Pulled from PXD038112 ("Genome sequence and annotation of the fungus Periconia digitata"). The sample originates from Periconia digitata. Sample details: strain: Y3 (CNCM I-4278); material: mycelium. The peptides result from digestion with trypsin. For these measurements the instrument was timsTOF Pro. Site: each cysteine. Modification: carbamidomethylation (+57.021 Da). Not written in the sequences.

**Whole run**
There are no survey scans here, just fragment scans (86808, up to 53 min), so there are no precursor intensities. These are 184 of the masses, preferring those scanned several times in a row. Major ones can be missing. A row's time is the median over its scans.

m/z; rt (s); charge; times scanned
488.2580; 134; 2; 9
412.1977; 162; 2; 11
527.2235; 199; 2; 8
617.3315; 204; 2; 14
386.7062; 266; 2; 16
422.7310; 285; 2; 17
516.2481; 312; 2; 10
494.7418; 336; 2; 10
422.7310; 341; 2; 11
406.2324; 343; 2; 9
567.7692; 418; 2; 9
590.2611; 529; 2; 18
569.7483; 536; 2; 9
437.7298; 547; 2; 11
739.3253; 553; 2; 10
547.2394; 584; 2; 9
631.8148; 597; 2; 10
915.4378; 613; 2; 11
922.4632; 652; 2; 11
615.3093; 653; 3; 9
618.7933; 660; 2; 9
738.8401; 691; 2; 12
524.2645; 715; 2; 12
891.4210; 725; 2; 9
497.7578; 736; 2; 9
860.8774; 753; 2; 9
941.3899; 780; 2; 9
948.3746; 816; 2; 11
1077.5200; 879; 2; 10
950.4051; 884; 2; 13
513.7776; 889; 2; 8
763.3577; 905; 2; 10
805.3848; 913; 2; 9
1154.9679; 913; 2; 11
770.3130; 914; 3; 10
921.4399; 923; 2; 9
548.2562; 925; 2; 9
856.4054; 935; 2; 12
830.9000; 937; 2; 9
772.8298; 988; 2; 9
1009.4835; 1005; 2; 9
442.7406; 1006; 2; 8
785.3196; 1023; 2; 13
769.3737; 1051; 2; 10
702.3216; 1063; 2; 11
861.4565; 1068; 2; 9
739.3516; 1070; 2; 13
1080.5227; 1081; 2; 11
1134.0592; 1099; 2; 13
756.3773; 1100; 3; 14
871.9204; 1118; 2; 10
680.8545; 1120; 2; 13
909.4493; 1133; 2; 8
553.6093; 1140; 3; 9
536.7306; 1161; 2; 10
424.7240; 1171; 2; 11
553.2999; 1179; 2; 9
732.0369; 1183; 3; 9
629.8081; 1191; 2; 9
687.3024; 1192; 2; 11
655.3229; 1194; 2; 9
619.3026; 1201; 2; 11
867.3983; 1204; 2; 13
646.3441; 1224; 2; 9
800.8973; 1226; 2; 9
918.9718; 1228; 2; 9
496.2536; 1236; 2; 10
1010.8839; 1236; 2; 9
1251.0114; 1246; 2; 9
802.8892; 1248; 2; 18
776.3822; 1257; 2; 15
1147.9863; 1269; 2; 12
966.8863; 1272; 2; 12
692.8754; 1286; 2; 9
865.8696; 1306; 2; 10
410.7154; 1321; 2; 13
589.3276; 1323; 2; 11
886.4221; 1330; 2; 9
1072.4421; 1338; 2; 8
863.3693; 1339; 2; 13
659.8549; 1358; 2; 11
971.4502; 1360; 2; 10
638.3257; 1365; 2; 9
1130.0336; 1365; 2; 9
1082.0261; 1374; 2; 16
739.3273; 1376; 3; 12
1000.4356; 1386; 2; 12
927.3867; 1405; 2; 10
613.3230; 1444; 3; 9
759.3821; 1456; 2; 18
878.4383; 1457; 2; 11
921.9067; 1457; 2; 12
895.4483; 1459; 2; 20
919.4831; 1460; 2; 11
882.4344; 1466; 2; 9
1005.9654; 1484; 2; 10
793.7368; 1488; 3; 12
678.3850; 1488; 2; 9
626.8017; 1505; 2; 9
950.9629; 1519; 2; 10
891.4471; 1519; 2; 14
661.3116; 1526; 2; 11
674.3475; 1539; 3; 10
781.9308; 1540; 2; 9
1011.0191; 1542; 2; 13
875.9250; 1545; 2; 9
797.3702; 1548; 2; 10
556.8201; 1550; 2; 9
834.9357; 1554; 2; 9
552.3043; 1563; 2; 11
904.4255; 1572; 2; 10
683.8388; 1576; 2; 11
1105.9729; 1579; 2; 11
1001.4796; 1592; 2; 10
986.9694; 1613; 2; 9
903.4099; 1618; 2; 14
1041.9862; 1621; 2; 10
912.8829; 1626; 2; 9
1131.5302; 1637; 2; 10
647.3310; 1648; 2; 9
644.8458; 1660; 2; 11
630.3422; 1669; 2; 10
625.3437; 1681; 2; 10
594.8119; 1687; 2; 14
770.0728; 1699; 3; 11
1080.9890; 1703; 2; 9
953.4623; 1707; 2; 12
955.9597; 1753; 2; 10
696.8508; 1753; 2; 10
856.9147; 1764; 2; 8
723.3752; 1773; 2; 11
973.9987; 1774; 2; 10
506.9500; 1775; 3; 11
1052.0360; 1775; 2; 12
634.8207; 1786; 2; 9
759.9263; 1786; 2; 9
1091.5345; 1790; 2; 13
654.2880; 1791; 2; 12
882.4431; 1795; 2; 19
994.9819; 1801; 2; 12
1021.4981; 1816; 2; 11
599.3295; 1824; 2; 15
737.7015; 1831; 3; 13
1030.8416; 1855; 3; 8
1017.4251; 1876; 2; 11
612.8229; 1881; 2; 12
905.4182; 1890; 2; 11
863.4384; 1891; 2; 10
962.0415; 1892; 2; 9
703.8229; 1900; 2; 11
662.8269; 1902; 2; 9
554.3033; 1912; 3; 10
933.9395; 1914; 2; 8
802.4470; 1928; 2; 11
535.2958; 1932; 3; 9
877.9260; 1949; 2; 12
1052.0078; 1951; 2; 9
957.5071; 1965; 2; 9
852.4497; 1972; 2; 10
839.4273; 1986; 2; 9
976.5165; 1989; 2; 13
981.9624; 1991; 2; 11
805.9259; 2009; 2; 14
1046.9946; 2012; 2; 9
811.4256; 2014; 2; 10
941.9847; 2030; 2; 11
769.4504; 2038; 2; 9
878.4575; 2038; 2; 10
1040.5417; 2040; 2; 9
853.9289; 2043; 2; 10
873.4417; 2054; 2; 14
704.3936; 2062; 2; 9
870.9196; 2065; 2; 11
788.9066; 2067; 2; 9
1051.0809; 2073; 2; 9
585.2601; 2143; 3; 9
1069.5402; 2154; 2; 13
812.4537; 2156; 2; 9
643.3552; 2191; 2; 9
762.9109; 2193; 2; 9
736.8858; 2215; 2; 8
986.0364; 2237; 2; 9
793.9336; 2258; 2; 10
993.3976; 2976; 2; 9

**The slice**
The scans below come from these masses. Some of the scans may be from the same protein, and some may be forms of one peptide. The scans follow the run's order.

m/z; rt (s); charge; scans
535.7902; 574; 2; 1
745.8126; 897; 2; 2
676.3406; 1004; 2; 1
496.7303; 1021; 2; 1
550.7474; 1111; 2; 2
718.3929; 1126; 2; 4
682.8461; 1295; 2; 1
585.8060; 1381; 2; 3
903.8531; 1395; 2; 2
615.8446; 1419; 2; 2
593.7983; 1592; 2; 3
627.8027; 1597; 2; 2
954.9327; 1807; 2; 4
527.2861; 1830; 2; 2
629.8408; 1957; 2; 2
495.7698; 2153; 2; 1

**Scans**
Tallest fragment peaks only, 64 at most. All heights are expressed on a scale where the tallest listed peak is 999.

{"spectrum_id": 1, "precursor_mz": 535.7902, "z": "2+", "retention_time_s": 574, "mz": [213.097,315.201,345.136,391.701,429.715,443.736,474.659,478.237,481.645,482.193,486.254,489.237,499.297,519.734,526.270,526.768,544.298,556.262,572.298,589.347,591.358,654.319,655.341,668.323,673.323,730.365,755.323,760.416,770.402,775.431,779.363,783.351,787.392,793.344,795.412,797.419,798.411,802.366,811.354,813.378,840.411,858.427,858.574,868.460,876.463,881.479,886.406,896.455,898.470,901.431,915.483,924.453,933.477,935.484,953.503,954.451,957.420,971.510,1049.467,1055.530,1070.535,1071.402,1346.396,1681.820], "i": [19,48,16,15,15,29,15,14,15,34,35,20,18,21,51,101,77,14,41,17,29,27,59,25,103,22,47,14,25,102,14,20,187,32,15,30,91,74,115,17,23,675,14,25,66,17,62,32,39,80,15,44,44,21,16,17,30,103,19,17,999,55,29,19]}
Assigned peaks:
y3 315.201
y5 544.298
y7 787.392
y8 858.427
y8 2+ 429.715
y9 971.510
y9 2+ 486.254
b6 655.341
y8-H2O 840.411
y9-H2O 953.503
Interpretation: VLADQQTPAK
Probability correct: 0.99

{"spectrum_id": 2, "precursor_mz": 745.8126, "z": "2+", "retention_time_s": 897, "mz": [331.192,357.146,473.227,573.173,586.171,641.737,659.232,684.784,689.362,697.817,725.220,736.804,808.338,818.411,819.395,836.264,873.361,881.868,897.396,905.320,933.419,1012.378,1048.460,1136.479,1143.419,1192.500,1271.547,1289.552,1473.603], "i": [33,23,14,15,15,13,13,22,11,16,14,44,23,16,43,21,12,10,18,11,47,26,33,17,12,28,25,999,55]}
Assigned peaks:
y3 331.192
y7 689.362
y8 818.411
y9 933.419
y10 1048.460
y12 1192.500
y13 1289.552
y13-H2O 1271.547
b11-NH3 1012.378
b12-NH3 1143.419
p-H2O 2+ 736.804
Interpretation: SNPGSDDEGGIMSPK
Probability correct: 0.99

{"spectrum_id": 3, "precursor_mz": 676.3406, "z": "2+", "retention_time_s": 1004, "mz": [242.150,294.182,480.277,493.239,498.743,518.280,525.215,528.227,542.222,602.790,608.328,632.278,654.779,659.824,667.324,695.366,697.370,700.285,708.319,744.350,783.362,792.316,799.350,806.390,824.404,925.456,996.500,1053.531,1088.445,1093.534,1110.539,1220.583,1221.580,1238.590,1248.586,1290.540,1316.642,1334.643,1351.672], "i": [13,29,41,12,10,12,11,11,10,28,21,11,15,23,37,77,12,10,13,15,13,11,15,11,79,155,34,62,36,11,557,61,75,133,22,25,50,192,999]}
Assigned peaks:
y2 294.182
y4 480.277
y7 695.366
y8 824.404
y9 925.456
y10 996.500
y11 1053.531
y12 1110.539
y13 1238.590
b2 242.150
b8 744.350
y8-H2O 806.390
y12-NH3 1093.534
y13-H2O 1220.583
y13-NH3 1221.580
b9-H2O 783.362
p 1351.672
Interpretation: LQGGATESGASVFK
Probability correct: 0.99

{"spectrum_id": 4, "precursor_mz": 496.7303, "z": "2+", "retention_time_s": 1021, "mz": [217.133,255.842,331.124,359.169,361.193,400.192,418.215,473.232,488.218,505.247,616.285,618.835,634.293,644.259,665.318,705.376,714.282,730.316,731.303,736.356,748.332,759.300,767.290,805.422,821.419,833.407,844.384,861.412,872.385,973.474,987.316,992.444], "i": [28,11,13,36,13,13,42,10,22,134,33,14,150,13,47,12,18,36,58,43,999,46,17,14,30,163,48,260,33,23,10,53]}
Assigned peaks:
y2 361.193
y3 418.215
y4 505.247
y5 634.293
y6 748.332
y7 861.412
b3 359.169
b4 488.218
y5-H2O 616.285
y6-H2O 730.316
y6-NH3 731.303
y7-NH3 844.384
a2 217.133
NES internal 331.124
Interpretation: MLNESGWR
Probability correct: 0.99

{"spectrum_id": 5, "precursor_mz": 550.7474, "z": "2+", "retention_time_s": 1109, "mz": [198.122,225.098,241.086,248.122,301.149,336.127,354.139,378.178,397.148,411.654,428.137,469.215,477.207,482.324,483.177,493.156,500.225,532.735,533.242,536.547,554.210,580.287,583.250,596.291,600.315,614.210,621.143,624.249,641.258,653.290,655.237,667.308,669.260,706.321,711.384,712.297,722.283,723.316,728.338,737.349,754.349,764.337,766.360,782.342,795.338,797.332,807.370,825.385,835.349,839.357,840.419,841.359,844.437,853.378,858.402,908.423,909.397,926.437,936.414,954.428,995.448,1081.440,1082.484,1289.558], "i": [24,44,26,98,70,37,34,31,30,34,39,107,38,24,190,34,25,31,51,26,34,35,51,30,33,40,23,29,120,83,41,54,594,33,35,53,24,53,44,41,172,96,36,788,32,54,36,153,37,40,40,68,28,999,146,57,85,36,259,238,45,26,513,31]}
Assigned peaks:
y2 248.122
b2 225.098
b3 354.139
b4 483.177
b5 669.260
b6 782.342
b7 853.378
b8 954.428
y3-H2O 301.149
y5-H2O 600.315
y7-H2O 858.402
y8-H2O 995.448
b3-H2O 336.127
b6-H2O 764.337
b8-H2O 936.414
a6 754.349
a7 825.385
a8 926.437
Interpretation: SHEEWLATQ
Probability correct: 0.99

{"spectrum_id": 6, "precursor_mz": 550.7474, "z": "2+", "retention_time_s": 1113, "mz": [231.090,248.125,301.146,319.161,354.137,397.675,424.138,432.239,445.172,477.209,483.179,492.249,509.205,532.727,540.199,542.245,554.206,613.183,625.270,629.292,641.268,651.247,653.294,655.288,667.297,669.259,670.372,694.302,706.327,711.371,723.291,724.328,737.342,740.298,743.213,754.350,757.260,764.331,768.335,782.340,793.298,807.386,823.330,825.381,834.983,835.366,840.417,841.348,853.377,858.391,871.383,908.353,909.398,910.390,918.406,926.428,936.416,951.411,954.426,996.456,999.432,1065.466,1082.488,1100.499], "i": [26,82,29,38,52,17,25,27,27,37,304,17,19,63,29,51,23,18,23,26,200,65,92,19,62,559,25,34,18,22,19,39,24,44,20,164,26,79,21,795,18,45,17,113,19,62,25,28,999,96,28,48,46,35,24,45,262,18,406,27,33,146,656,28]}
The same precursor as scan 5 and at about the same time. The peaks in common include scan 5's b3, b4, b5, b6, b7, b8 and y2.
Assigned peaks:
y2 248.125
y3 319.161
y4 432.239
b3 354.137
b4 483.179
b5 669.259
b6 782.340
b7 853.377
b8 954.426
y3-H2O 301.146
y7-H2O 858.391
b5-H2O 651.247
b6-H2O 764.331
b7-H2O 835.366
b8-H2O 936.416
a6 754.350
a7 825.381
a8 926.428
p-NH3 2+ 542.245
p 1100.499
Interpretation: SHEEWLATQ
Probability correct: 0.99

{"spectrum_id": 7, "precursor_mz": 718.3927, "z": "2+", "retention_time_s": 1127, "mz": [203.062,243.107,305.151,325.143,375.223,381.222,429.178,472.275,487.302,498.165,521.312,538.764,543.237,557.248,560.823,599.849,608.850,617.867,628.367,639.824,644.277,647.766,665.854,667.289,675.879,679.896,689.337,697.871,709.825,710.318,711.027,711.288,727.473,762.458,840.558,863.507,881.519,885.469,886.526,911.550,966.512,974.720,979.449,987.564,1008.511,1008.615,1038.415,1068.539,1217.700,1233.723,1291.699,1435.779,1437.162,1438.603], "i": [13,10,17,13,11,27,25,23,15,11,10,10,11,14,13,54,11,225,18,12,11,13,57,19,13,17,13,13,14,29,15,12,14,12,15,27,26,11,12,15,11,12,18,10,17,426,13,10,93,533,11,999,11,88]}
Assigned peaks:
y3 375.223
y4 472.275
y5 628.367
y8 911.550
y9 1008.615
y11 1233.723
b2 203.062
y11-NH3 2+ 608.850
p 1435.779
Interpretation: SDPQPALVRPLDK
Probability correct: 0.99

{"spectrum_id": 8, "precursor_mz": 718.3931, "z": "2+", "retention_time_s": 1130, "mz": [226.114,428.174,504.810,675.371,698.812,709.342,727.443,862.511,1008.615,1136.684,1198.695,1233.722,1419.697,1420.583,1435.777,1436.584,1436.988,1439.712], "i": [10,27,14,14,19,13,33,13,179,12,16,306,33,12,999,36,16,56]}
Assigned peaks:
y6 727.443
y9 1008.615
y9 2+ 504.810
y10 1136.684
y11 1233.722
b4 428.174
b7 709.342
p 1435.777
Interpretation: SDPQPALVRPLDK
Probability correct: 0.90

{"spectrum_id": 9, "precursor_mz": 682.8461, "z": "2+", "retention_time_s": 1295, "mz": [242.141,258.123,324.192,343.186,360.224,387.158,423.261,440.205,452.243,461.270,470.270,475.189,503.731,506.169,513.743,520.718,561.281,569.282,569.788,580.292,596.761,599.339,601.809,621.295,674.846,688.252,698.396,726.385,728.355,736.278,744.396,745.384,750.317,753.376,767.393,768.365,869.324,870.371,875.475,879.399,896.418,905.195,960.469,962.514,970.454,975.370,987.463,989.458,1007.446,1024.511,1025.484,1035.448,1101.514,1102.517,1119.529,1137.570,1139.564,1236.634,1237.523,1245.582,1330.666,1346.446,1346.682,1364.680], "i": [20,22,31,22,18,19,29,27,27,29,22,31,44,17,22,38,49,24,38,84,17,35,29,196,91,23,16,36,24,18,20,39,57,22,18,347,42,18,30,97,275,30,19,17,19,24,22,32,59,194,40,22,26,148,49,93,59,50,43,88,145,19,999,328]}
Assigned peaks:
y3 360.224
y4 461.270
y5 621.295
y6 768.365
y7 896.418
y9 1137.570
y9 2+ 569.282
y10 1236.634
b6 744.396
b9 1119.529
y7-NH3 879.399
y7-NH3 2+ 440.205
y8-NH3 1007.446
y8-H2O 2+ 503.731
b3-NH3 324.192
b4-NH3 452.243
b6-H2O 726.385
b8-H2O 987.463
b9-H2O 1101.514
b9-NH3 1102.517
Interpretation: QVLQQFCTNVK
Probability correct: 0.99

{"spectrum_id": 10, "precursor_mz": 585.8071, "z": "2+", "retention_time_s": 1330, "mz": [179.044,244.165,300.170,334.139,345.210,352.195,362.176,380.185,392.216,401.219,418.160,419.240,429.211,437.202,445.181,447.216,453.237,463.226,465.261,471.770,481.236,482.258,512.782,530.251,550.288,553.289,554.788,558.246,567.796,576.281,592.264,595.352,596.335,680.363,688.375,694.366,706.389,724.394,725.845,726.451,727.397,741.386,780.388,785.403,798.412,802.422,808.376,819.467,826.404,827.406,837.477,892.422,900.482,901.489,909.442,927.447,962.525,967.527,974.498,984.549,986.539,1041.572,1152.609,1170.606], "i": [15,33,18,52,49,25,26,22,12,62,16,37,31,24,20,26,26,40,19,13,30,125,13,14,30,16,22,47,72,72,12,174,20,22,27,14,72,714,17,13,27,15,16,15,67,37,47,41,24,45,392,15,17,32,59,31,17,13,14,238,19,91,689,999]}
Assigned peaks:
y2 244.165
y3 345.210
y5 595.352
y6 724.394
y7 837.477
y7 2+ 419.240
y8 984.549
y9 1041.572
b3 334.139
b4 447.216
b7 826.404
b8 927.447
y6-H2O 706.389
y7-H2O 819.467
y8-NH3 967.527
y9-NH3 2+ 512.782
b4-H2O 429.211
b5-H2O 558.246
b8-H2O 909.442
a7 798.412
p 1170.606
IHT internal 352.195
EIHT internal 481.236
Interpretation: EGFIEIHTPK
Probability correct: 0.99

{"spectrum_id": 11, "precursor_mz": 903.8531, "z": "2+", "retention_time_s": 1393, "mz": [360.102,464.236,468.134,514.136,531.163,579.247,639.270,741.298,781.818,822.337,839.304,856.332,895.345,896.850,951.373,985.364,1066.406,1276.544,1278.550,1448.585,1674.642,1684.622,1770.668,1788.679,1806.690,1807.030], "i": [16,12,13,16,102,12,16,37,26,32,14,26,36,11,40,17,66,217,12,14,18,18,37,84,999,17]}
Assigned peaks:
y4 464.236
y5 579.247
y7 822.337
y8 951.373
y9 1066.406
y11 1276.544
y14 2+ 781.818
b3 360.102
b5 531.163
b7 741.298
b8 856.332
b9 985.364
y15-NH3 1674.642
b5-NH3 514.136
b8-NH3 839.304
p-NH3 2+ 895.345
p 1806.690
Interpretation: DEDGNPLDENEDMGTR
Probability correct: 0.99

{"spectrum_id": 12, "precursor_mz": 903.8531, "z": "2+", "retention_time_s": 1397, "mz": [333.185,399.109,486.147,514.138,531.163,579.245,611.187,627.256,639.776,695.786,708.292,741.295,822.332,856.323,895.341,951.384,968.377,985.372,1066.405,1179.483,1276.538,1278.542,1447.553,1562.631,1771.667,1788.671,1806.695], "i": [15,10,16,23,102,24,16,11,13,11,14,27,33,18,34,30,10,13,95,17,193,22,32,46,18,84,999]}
The same precursor as scan 11 and at about the same time. Shared peaks include that scan's b7, b8, b9, y5, y7, y8, y9 and y11.
Assigned peaks:
y3 333.185
y5 579.245
y6 708.292
y7 822.332
y8 951.384
y9 1066.405
y10 1179.483
y11 1276.538
y12 2+ 695.786
y14 1562.631
b5 531.163
b7 741.295
b8 856.323
b9 985.372
b4-H2O 399.109
b5-NH3 514.138
b6-NH3 611.187
p-NH3 2+ 895.341
p 1806.695
Interpretation: DEDGNPLDENEDMGTR
Probability correct: 0.99

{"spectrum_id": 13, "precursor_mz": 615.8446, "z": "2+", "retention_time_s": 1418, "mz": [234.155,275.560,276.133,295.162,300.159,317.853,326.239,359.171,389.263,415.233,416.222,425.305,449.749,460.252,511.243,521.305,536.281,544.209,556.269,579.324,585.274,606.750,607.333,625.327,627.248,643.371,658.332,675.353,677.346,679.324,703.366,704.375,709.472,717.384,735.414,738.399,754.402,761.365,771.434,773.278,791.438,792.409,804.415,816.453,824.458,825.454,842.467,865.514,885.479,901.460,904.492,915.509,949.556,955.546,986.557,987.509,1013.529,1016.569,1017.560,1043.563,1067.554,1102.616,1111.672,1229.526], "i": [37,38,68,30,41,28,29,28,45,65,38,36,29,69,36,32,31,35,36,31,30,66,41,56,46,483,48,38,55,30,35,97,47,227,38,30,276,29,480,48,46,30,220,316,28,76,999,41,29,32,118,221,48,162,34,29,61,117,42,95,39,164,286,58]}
Assigned peaks:
y6 643.371
y7 771.434
y8 842.467
y9 955.546
y10 1102.616
b3 276.133
b5 460.252
b7 675.353
b10 1013.529
y7-NH3 754.402
y8-H2O 824.458
y8-NH3 825.454
b11-NH3 1067.554
p-NH3 2+ 607.333
Interpretation: GAFLAQSPQLAK
Probability correct: 0.99
Probably mixed in: VILVTGGNTGLGK, 2+, precursor 614.86. Ions: b3 326.239, y8 703.366, y9 804.415, y11 1016.569

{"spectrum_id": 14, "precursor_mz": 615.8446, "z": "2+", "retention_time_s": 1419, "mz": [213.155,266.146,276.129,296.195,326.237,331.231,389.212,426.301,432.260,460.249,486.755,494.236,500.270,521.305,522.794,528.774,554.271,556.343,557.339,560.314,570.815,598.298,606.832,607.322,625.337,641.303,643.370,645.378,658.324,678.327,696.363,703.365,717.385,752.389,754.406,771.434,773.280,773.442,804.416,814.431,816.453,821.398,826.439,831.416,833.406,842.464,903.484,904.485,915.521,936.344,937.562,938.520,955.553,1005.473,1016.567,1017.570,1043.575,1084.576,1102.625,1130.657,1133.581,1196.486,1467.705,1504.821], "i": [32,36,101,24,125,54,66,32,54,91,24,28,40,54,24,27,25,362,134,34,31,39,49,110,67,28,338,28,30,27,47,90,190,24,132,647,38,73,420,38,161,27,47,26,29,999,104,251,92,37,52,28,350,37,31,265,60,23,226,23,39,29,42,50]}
Same precursor as scan 13 and at about the same time. Shared peaks include that scan's b3, b5, y6, y7, y8, y9 and y10.
Assigned peaks:
y3 331.231
y5 556.343
y6 643.370
y7 771.434
y8 842.464
y9 955.553
y10 1102.625
b3 276.129
b4 389.212
b5 460.249
b11 1084.576
y7-NH3 754.406
y9-H2O 937.562
y9-NH3 938.520
b7-NH3 658.324
a5 432.260
p-H2O 2+ 606.832
p-NH3 2+ 607.322
Interpretation: GAFLAQSPQLAK
Probability correct: 0.99
Probably mixed in: VILVTGGNTGLGK, 2+, precursor 614.86. Ions: y8 703.365, y9 804.416, y10 903.484, y11 1016.567

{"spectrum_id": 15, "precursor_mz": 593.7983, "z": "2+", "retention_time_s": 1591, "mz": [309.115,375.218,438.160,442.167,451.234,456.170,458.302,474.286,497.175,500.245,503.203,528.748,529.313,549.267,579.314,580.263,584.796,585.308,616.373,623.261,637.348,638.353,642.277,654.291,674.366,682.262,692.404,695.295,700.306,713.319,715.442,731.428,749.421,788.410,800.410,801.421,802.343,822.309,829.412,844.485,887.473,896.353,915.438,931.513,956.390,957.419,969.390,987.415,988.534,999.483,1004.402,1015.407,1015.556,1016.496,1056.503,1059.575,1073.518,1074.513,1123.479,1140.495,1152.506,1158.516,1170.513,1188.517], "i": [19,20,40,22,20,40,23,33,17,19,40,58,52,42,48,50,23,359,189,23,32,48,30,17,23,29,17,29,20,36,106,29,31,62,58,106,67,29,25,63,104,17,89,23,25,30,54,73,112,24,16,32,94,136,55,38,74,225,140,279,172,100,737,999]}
Assigned peaks:
y3 375.218
y4 474.286
y5 637.348
y6 800.410
y7 915.438
y8 1016.496
y9 1073.518
b6 713.319
y8-NH3 999.483
y8-NH3 2+ 500.245
y9-NH3 1056.503
y9-NH3 2+ 528.748
b6-H2O 695.295
p-H2O 2+ 584.796
Interpretation: LGTDYYVLDK
Probability correct: 0.90

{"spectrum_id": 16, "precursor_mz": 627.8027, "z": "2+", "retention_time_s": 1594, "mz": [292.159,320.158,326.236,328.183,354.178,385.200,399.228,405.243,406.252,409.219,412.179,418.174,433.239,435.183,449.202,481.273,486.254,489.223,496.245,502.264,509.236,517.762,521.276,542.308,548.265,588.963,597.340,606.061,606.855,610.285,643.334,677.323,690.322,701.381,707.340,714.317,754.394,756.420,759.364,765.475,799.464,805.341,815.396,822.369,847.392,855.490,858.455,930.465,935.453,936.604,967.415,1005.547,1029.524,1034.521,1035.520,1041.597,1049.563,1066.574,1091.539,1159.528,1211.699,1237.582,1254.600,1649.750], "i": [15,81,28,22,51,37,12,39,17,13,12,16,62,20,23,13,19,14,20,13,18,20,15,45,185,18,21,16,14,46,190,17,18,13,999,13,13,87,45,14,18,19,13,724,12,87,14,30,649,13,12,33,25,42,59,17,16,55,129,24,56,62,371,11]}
Assigned peaks:
y3 409.219
y4 496.245
y5 610.285
y6 707.340
y6 2+ 354.178
y7 822.369
y8 935.453
y9 1034.521
y9 2+ 517.762
y10 1091.539
b3 320.158
b4 433.239
b5 548.265
b7 759.364
y6-NH3 690.322
y7-NH3 805.341
a3 292.159
a4 405.243
p 1254.600
VLD internal 328.183
Interpretation: YGVLDPNSYAR
Probability correct: 0.99

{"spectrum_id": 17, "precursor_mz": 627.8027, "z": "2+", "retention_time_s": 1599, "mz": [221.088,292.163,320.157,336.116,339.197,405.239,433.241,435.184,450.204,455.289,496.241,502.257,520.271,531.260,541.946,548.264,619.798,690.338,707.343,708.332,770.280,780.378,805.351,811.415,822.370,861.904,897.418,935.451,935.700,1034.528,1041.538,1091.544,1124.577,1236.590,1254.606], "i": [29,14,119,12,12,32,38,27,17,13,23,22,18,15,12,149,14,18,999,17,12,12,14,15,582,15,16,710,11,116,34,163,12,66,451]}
Same precursor as scan 16 and at about the same time. Recurring here: that scan's b4, b5, y4, y6, y7, y8, y9 and y10.
Assigned peaks:
y4 496.241
y6 707.343
y7 822.370
y8 935.451
y9 1034.528
y10 1091.544
b2 221.088
b3 320.157
b4 433.241
b5 548.264
y7-NH3 805.351
a3 292.163
a5 520.271
p 1254.606
Interpretation: YGVLDPNSYAR
Probability correct: 0.99

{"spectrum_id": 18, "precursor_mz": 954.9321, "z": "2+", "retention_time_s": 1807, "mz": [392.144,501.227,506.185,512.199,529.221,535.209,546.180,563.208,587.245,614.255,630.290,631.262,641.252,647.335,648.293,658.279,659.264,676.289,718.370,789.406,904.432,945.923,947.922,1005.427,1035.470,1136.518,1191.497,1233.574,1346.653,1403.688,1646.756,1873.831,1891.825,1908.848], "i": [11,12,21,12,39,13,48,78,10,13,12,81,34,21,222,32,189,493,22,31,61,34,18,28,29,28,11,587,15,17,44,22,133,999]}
Assigned peaks:
y6 647.335
y7 718.370
y8 789.406
y9 904.432
y10 1035.470
y11 1136.518
y12 1233.574
y13 1346.653
y14 1403.688
y16 1646.756
b3 392.144
b4 506.185
b5 563.208
b6 676.289
b9 1005.427
b11 1191.497
b5-NH3 546.180
b6-H2O 658.279
b6-NH3 659.264
a5 535.209
a6 648.293
p-H2O 2+ 945.923
p 1908.848
PTMDAA internal 587.245
Interpretation: FDENGIPTMDAAGNELSK
Probability correct: 0.99

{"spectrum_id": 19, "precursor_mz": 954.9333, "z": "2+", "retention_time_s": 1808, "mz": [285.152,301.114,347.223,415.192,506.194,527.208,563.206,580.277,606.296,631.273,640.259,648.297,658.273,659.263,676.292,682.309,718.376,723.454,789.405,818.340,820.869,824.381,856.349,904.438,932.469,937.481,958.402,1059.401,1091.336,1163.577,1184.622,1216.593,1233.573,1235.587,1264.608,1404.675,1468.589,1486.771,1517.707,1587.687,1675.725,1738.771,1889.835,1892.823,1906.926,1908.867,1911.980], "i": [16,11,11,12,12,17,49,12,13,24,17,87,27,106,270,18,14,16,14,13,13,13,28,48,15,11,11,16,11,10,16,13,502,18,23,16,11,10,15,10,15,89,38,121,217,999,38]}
Same precursor as scan 18 and at about the same time. Recurring here: scan 18's b4, b5, b6, y7, y8, y9 and y12.
Assigned peaks:
y3 347.223
y7 718.376
y8 789.405
y9 904.438
y12 1233.573
y15 1517.707
b4 506.194
b5 563.206
b6 676.292
b16 1675.725
b6-H2O 658.273
b6-NH3 659.263
a6 648.297
p 1908.867
ENG internal 301.114
Interpretation: FDENGIPTMDAAGNELSK
Probability correct: 0.99

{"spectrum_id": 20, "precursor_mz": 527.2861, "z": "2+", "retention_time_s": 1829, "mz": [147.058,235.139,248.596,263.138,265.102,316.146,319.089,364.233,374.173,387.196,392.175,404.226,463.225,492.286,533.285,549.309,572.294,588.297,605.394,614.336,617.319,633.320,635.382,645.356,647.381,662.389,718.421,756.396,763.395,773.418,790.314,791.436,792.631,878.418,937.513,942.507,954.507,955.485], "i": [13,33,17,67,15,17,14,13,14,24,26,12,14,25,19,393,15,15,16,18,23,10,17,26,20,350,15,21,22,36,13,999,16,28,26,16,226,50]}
Assigned peaks:
y4 492.286
y5 549.309
y6 662.389
y7 791.436
y8 954.507
b2 263.138
b3 392.175
b6 633.320
y3-NH3 404.226
y6-NH3 645.356
y7-H2O 773.418
b3-H2O 374.173
a2 235.139
Interpretation: VYELGAVFR
Probability correct: 0.99

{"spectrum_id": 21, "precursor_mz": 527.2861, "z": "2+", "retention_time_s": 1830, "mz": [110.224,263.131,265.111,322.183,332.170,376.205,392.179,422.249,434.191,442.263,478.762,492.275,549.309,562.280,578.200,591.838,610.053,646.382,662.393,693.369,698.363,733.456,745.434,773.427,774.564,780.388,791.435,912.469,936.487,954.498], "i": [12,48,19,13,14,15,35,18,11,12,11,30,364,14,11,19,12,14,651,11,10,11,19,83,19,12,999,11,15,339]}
The same precursor as scan 20 and at about the same time. The peaks in common include scan 20's b3, y5, y6, y7 and y8.
Assigned peaks:
y2 322.183
y5 549.309
y6 662.393
y7 791.435
y8 954.498
b3 392.179
b5 562.280
y7-H2O 773.427
y8-H2O 936.487
Interpretation: VYELGAVFR
Probability correct: 0.99

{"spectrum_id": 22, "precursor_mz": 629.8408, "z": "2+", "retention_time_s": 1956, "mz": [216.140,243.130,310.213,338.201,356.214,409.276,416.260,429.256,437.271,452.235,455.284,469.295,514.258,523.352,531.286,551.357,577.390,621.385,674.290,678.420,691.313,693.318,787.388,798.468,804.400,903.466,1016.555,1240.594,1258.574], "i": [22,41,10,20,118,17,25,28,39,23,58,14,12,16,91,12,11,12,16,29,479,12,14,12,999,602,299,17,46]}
Assigned peaks:
y3 416.260
y4 531.286
y5 691.313
y6 804.400
y7 903.466
y7 2+ 452.235
y8 1016.555
b2 243.130
b3 356.214
b4 455.284
y4-NH3 514.258
y5-NH3 674.290
b3-H2O 338.201
b4-H2O 437.271
Interpretation: ELLVLCDQLR
Probability correct: 0.99

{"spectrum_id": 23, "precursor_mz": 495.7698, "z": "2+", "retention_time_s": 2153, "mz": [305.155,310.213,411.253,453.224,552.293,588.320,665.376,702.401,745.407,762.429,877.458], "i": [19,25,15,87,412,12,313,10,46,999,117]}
Assigned peaks:
y3 453.224
y4 552.293
y5 665.376
y6 762.429
y7 877.458
y6-NH3 745.407
PLV internal 310.213
PLVMF internal 588.320
Interpretation: IDPLVMFR
Probability correct: 0.99

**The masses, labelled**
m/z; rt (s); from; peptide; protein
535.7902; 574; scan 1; VLADQQTPAK; cysteine--tRNA ligase (A0A9W4UED8)
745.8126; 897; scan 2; SNPGSDDEGGIMSPK; Aspartate--tRNA ligase, cytoplasmic (A0A9W4XK82)
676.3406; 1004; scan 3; LQGGATESGASVFK; Aspartate--tRNA ligase, cytoplasmic (A0A9W4XK82)
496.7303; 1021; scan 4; MLNESGWR; Aspartate--tRNA ligase, cytoplasmic (A0A9W4XK82)
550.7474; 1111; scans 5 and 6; SHEEWLATQ; cysteine--tRNA ligase (A0A9W4UED8)
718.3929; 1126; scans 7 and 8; SDPQPALVRPLDK; cysteine--tRNA ligase (A0A9W4UED8)
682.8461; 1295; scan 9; QVLQQFCTNVK; cysteine--tRNA ligase (A0A9W4UED8)
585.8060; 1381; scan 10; EGFIEIHTPK; Aspartate--tRNA ligase, cytoplasmic (A0A9W4XK82)
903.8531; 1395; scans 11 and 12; DEDGNPLDENEDMGTR; Aspartate--tRNA ligase, cytoplasmic (A0A9W4XK82)
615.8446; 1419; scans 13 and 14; GAFLAQSPQLAK; Aspartate--tRNA ligase, cytoplasmic (A0A9W4XK82)
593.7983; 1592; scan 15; LGTDYYVLDK; Aspartate--tRNA ligase, cytoplasmic (A0A9W4XK82)
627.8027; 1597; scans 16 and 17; YGVLDPNSYAR; Aspartate--tRNA ligase, cytoplasmic (A0A9W4XK82)
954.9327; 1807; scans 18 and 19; FDENGIPTMDAAGNELSK; cysteine--tRNA ligase (A0A9W4UED8)
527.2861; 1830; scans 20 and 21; VYELGAVFR; Aspartate--tRNA ligase, cytoplasmic (A0A9W4XK82)
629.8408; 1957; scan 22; ELLVLCDQLR; cysteine--tRNA ligase (A0A9W4UED8)
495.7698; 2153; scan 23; IDPLVMFR; cysteine--tRNA ligase (A0A9W4UED8)

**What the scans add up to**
- Scans 1, 5, 6, 7, 8, 9, 18, 19, 22 and 23: 7 peptides of cysteine--tRNA ligase (PDIGIT_LOCUS7730, A0A9W4UED8). These scans cover residues 692-722, 737-749, 789-796, 804-821 and 837-845 of its 845 residues.
- Scans 2, 3, 4, 10, 11, 12, 13, 14, 15, 16, 17, 20 and 21: 9 peptides of Aspartate--tRNA ligase, cytoplasmic (PDIGIT_LOCUS4594, A0A9W4XK82). These scans cover residues 17-31, 196-206, 394-417, 424-435, 446-454, 535-558 and 571-580 of its 1041 residues.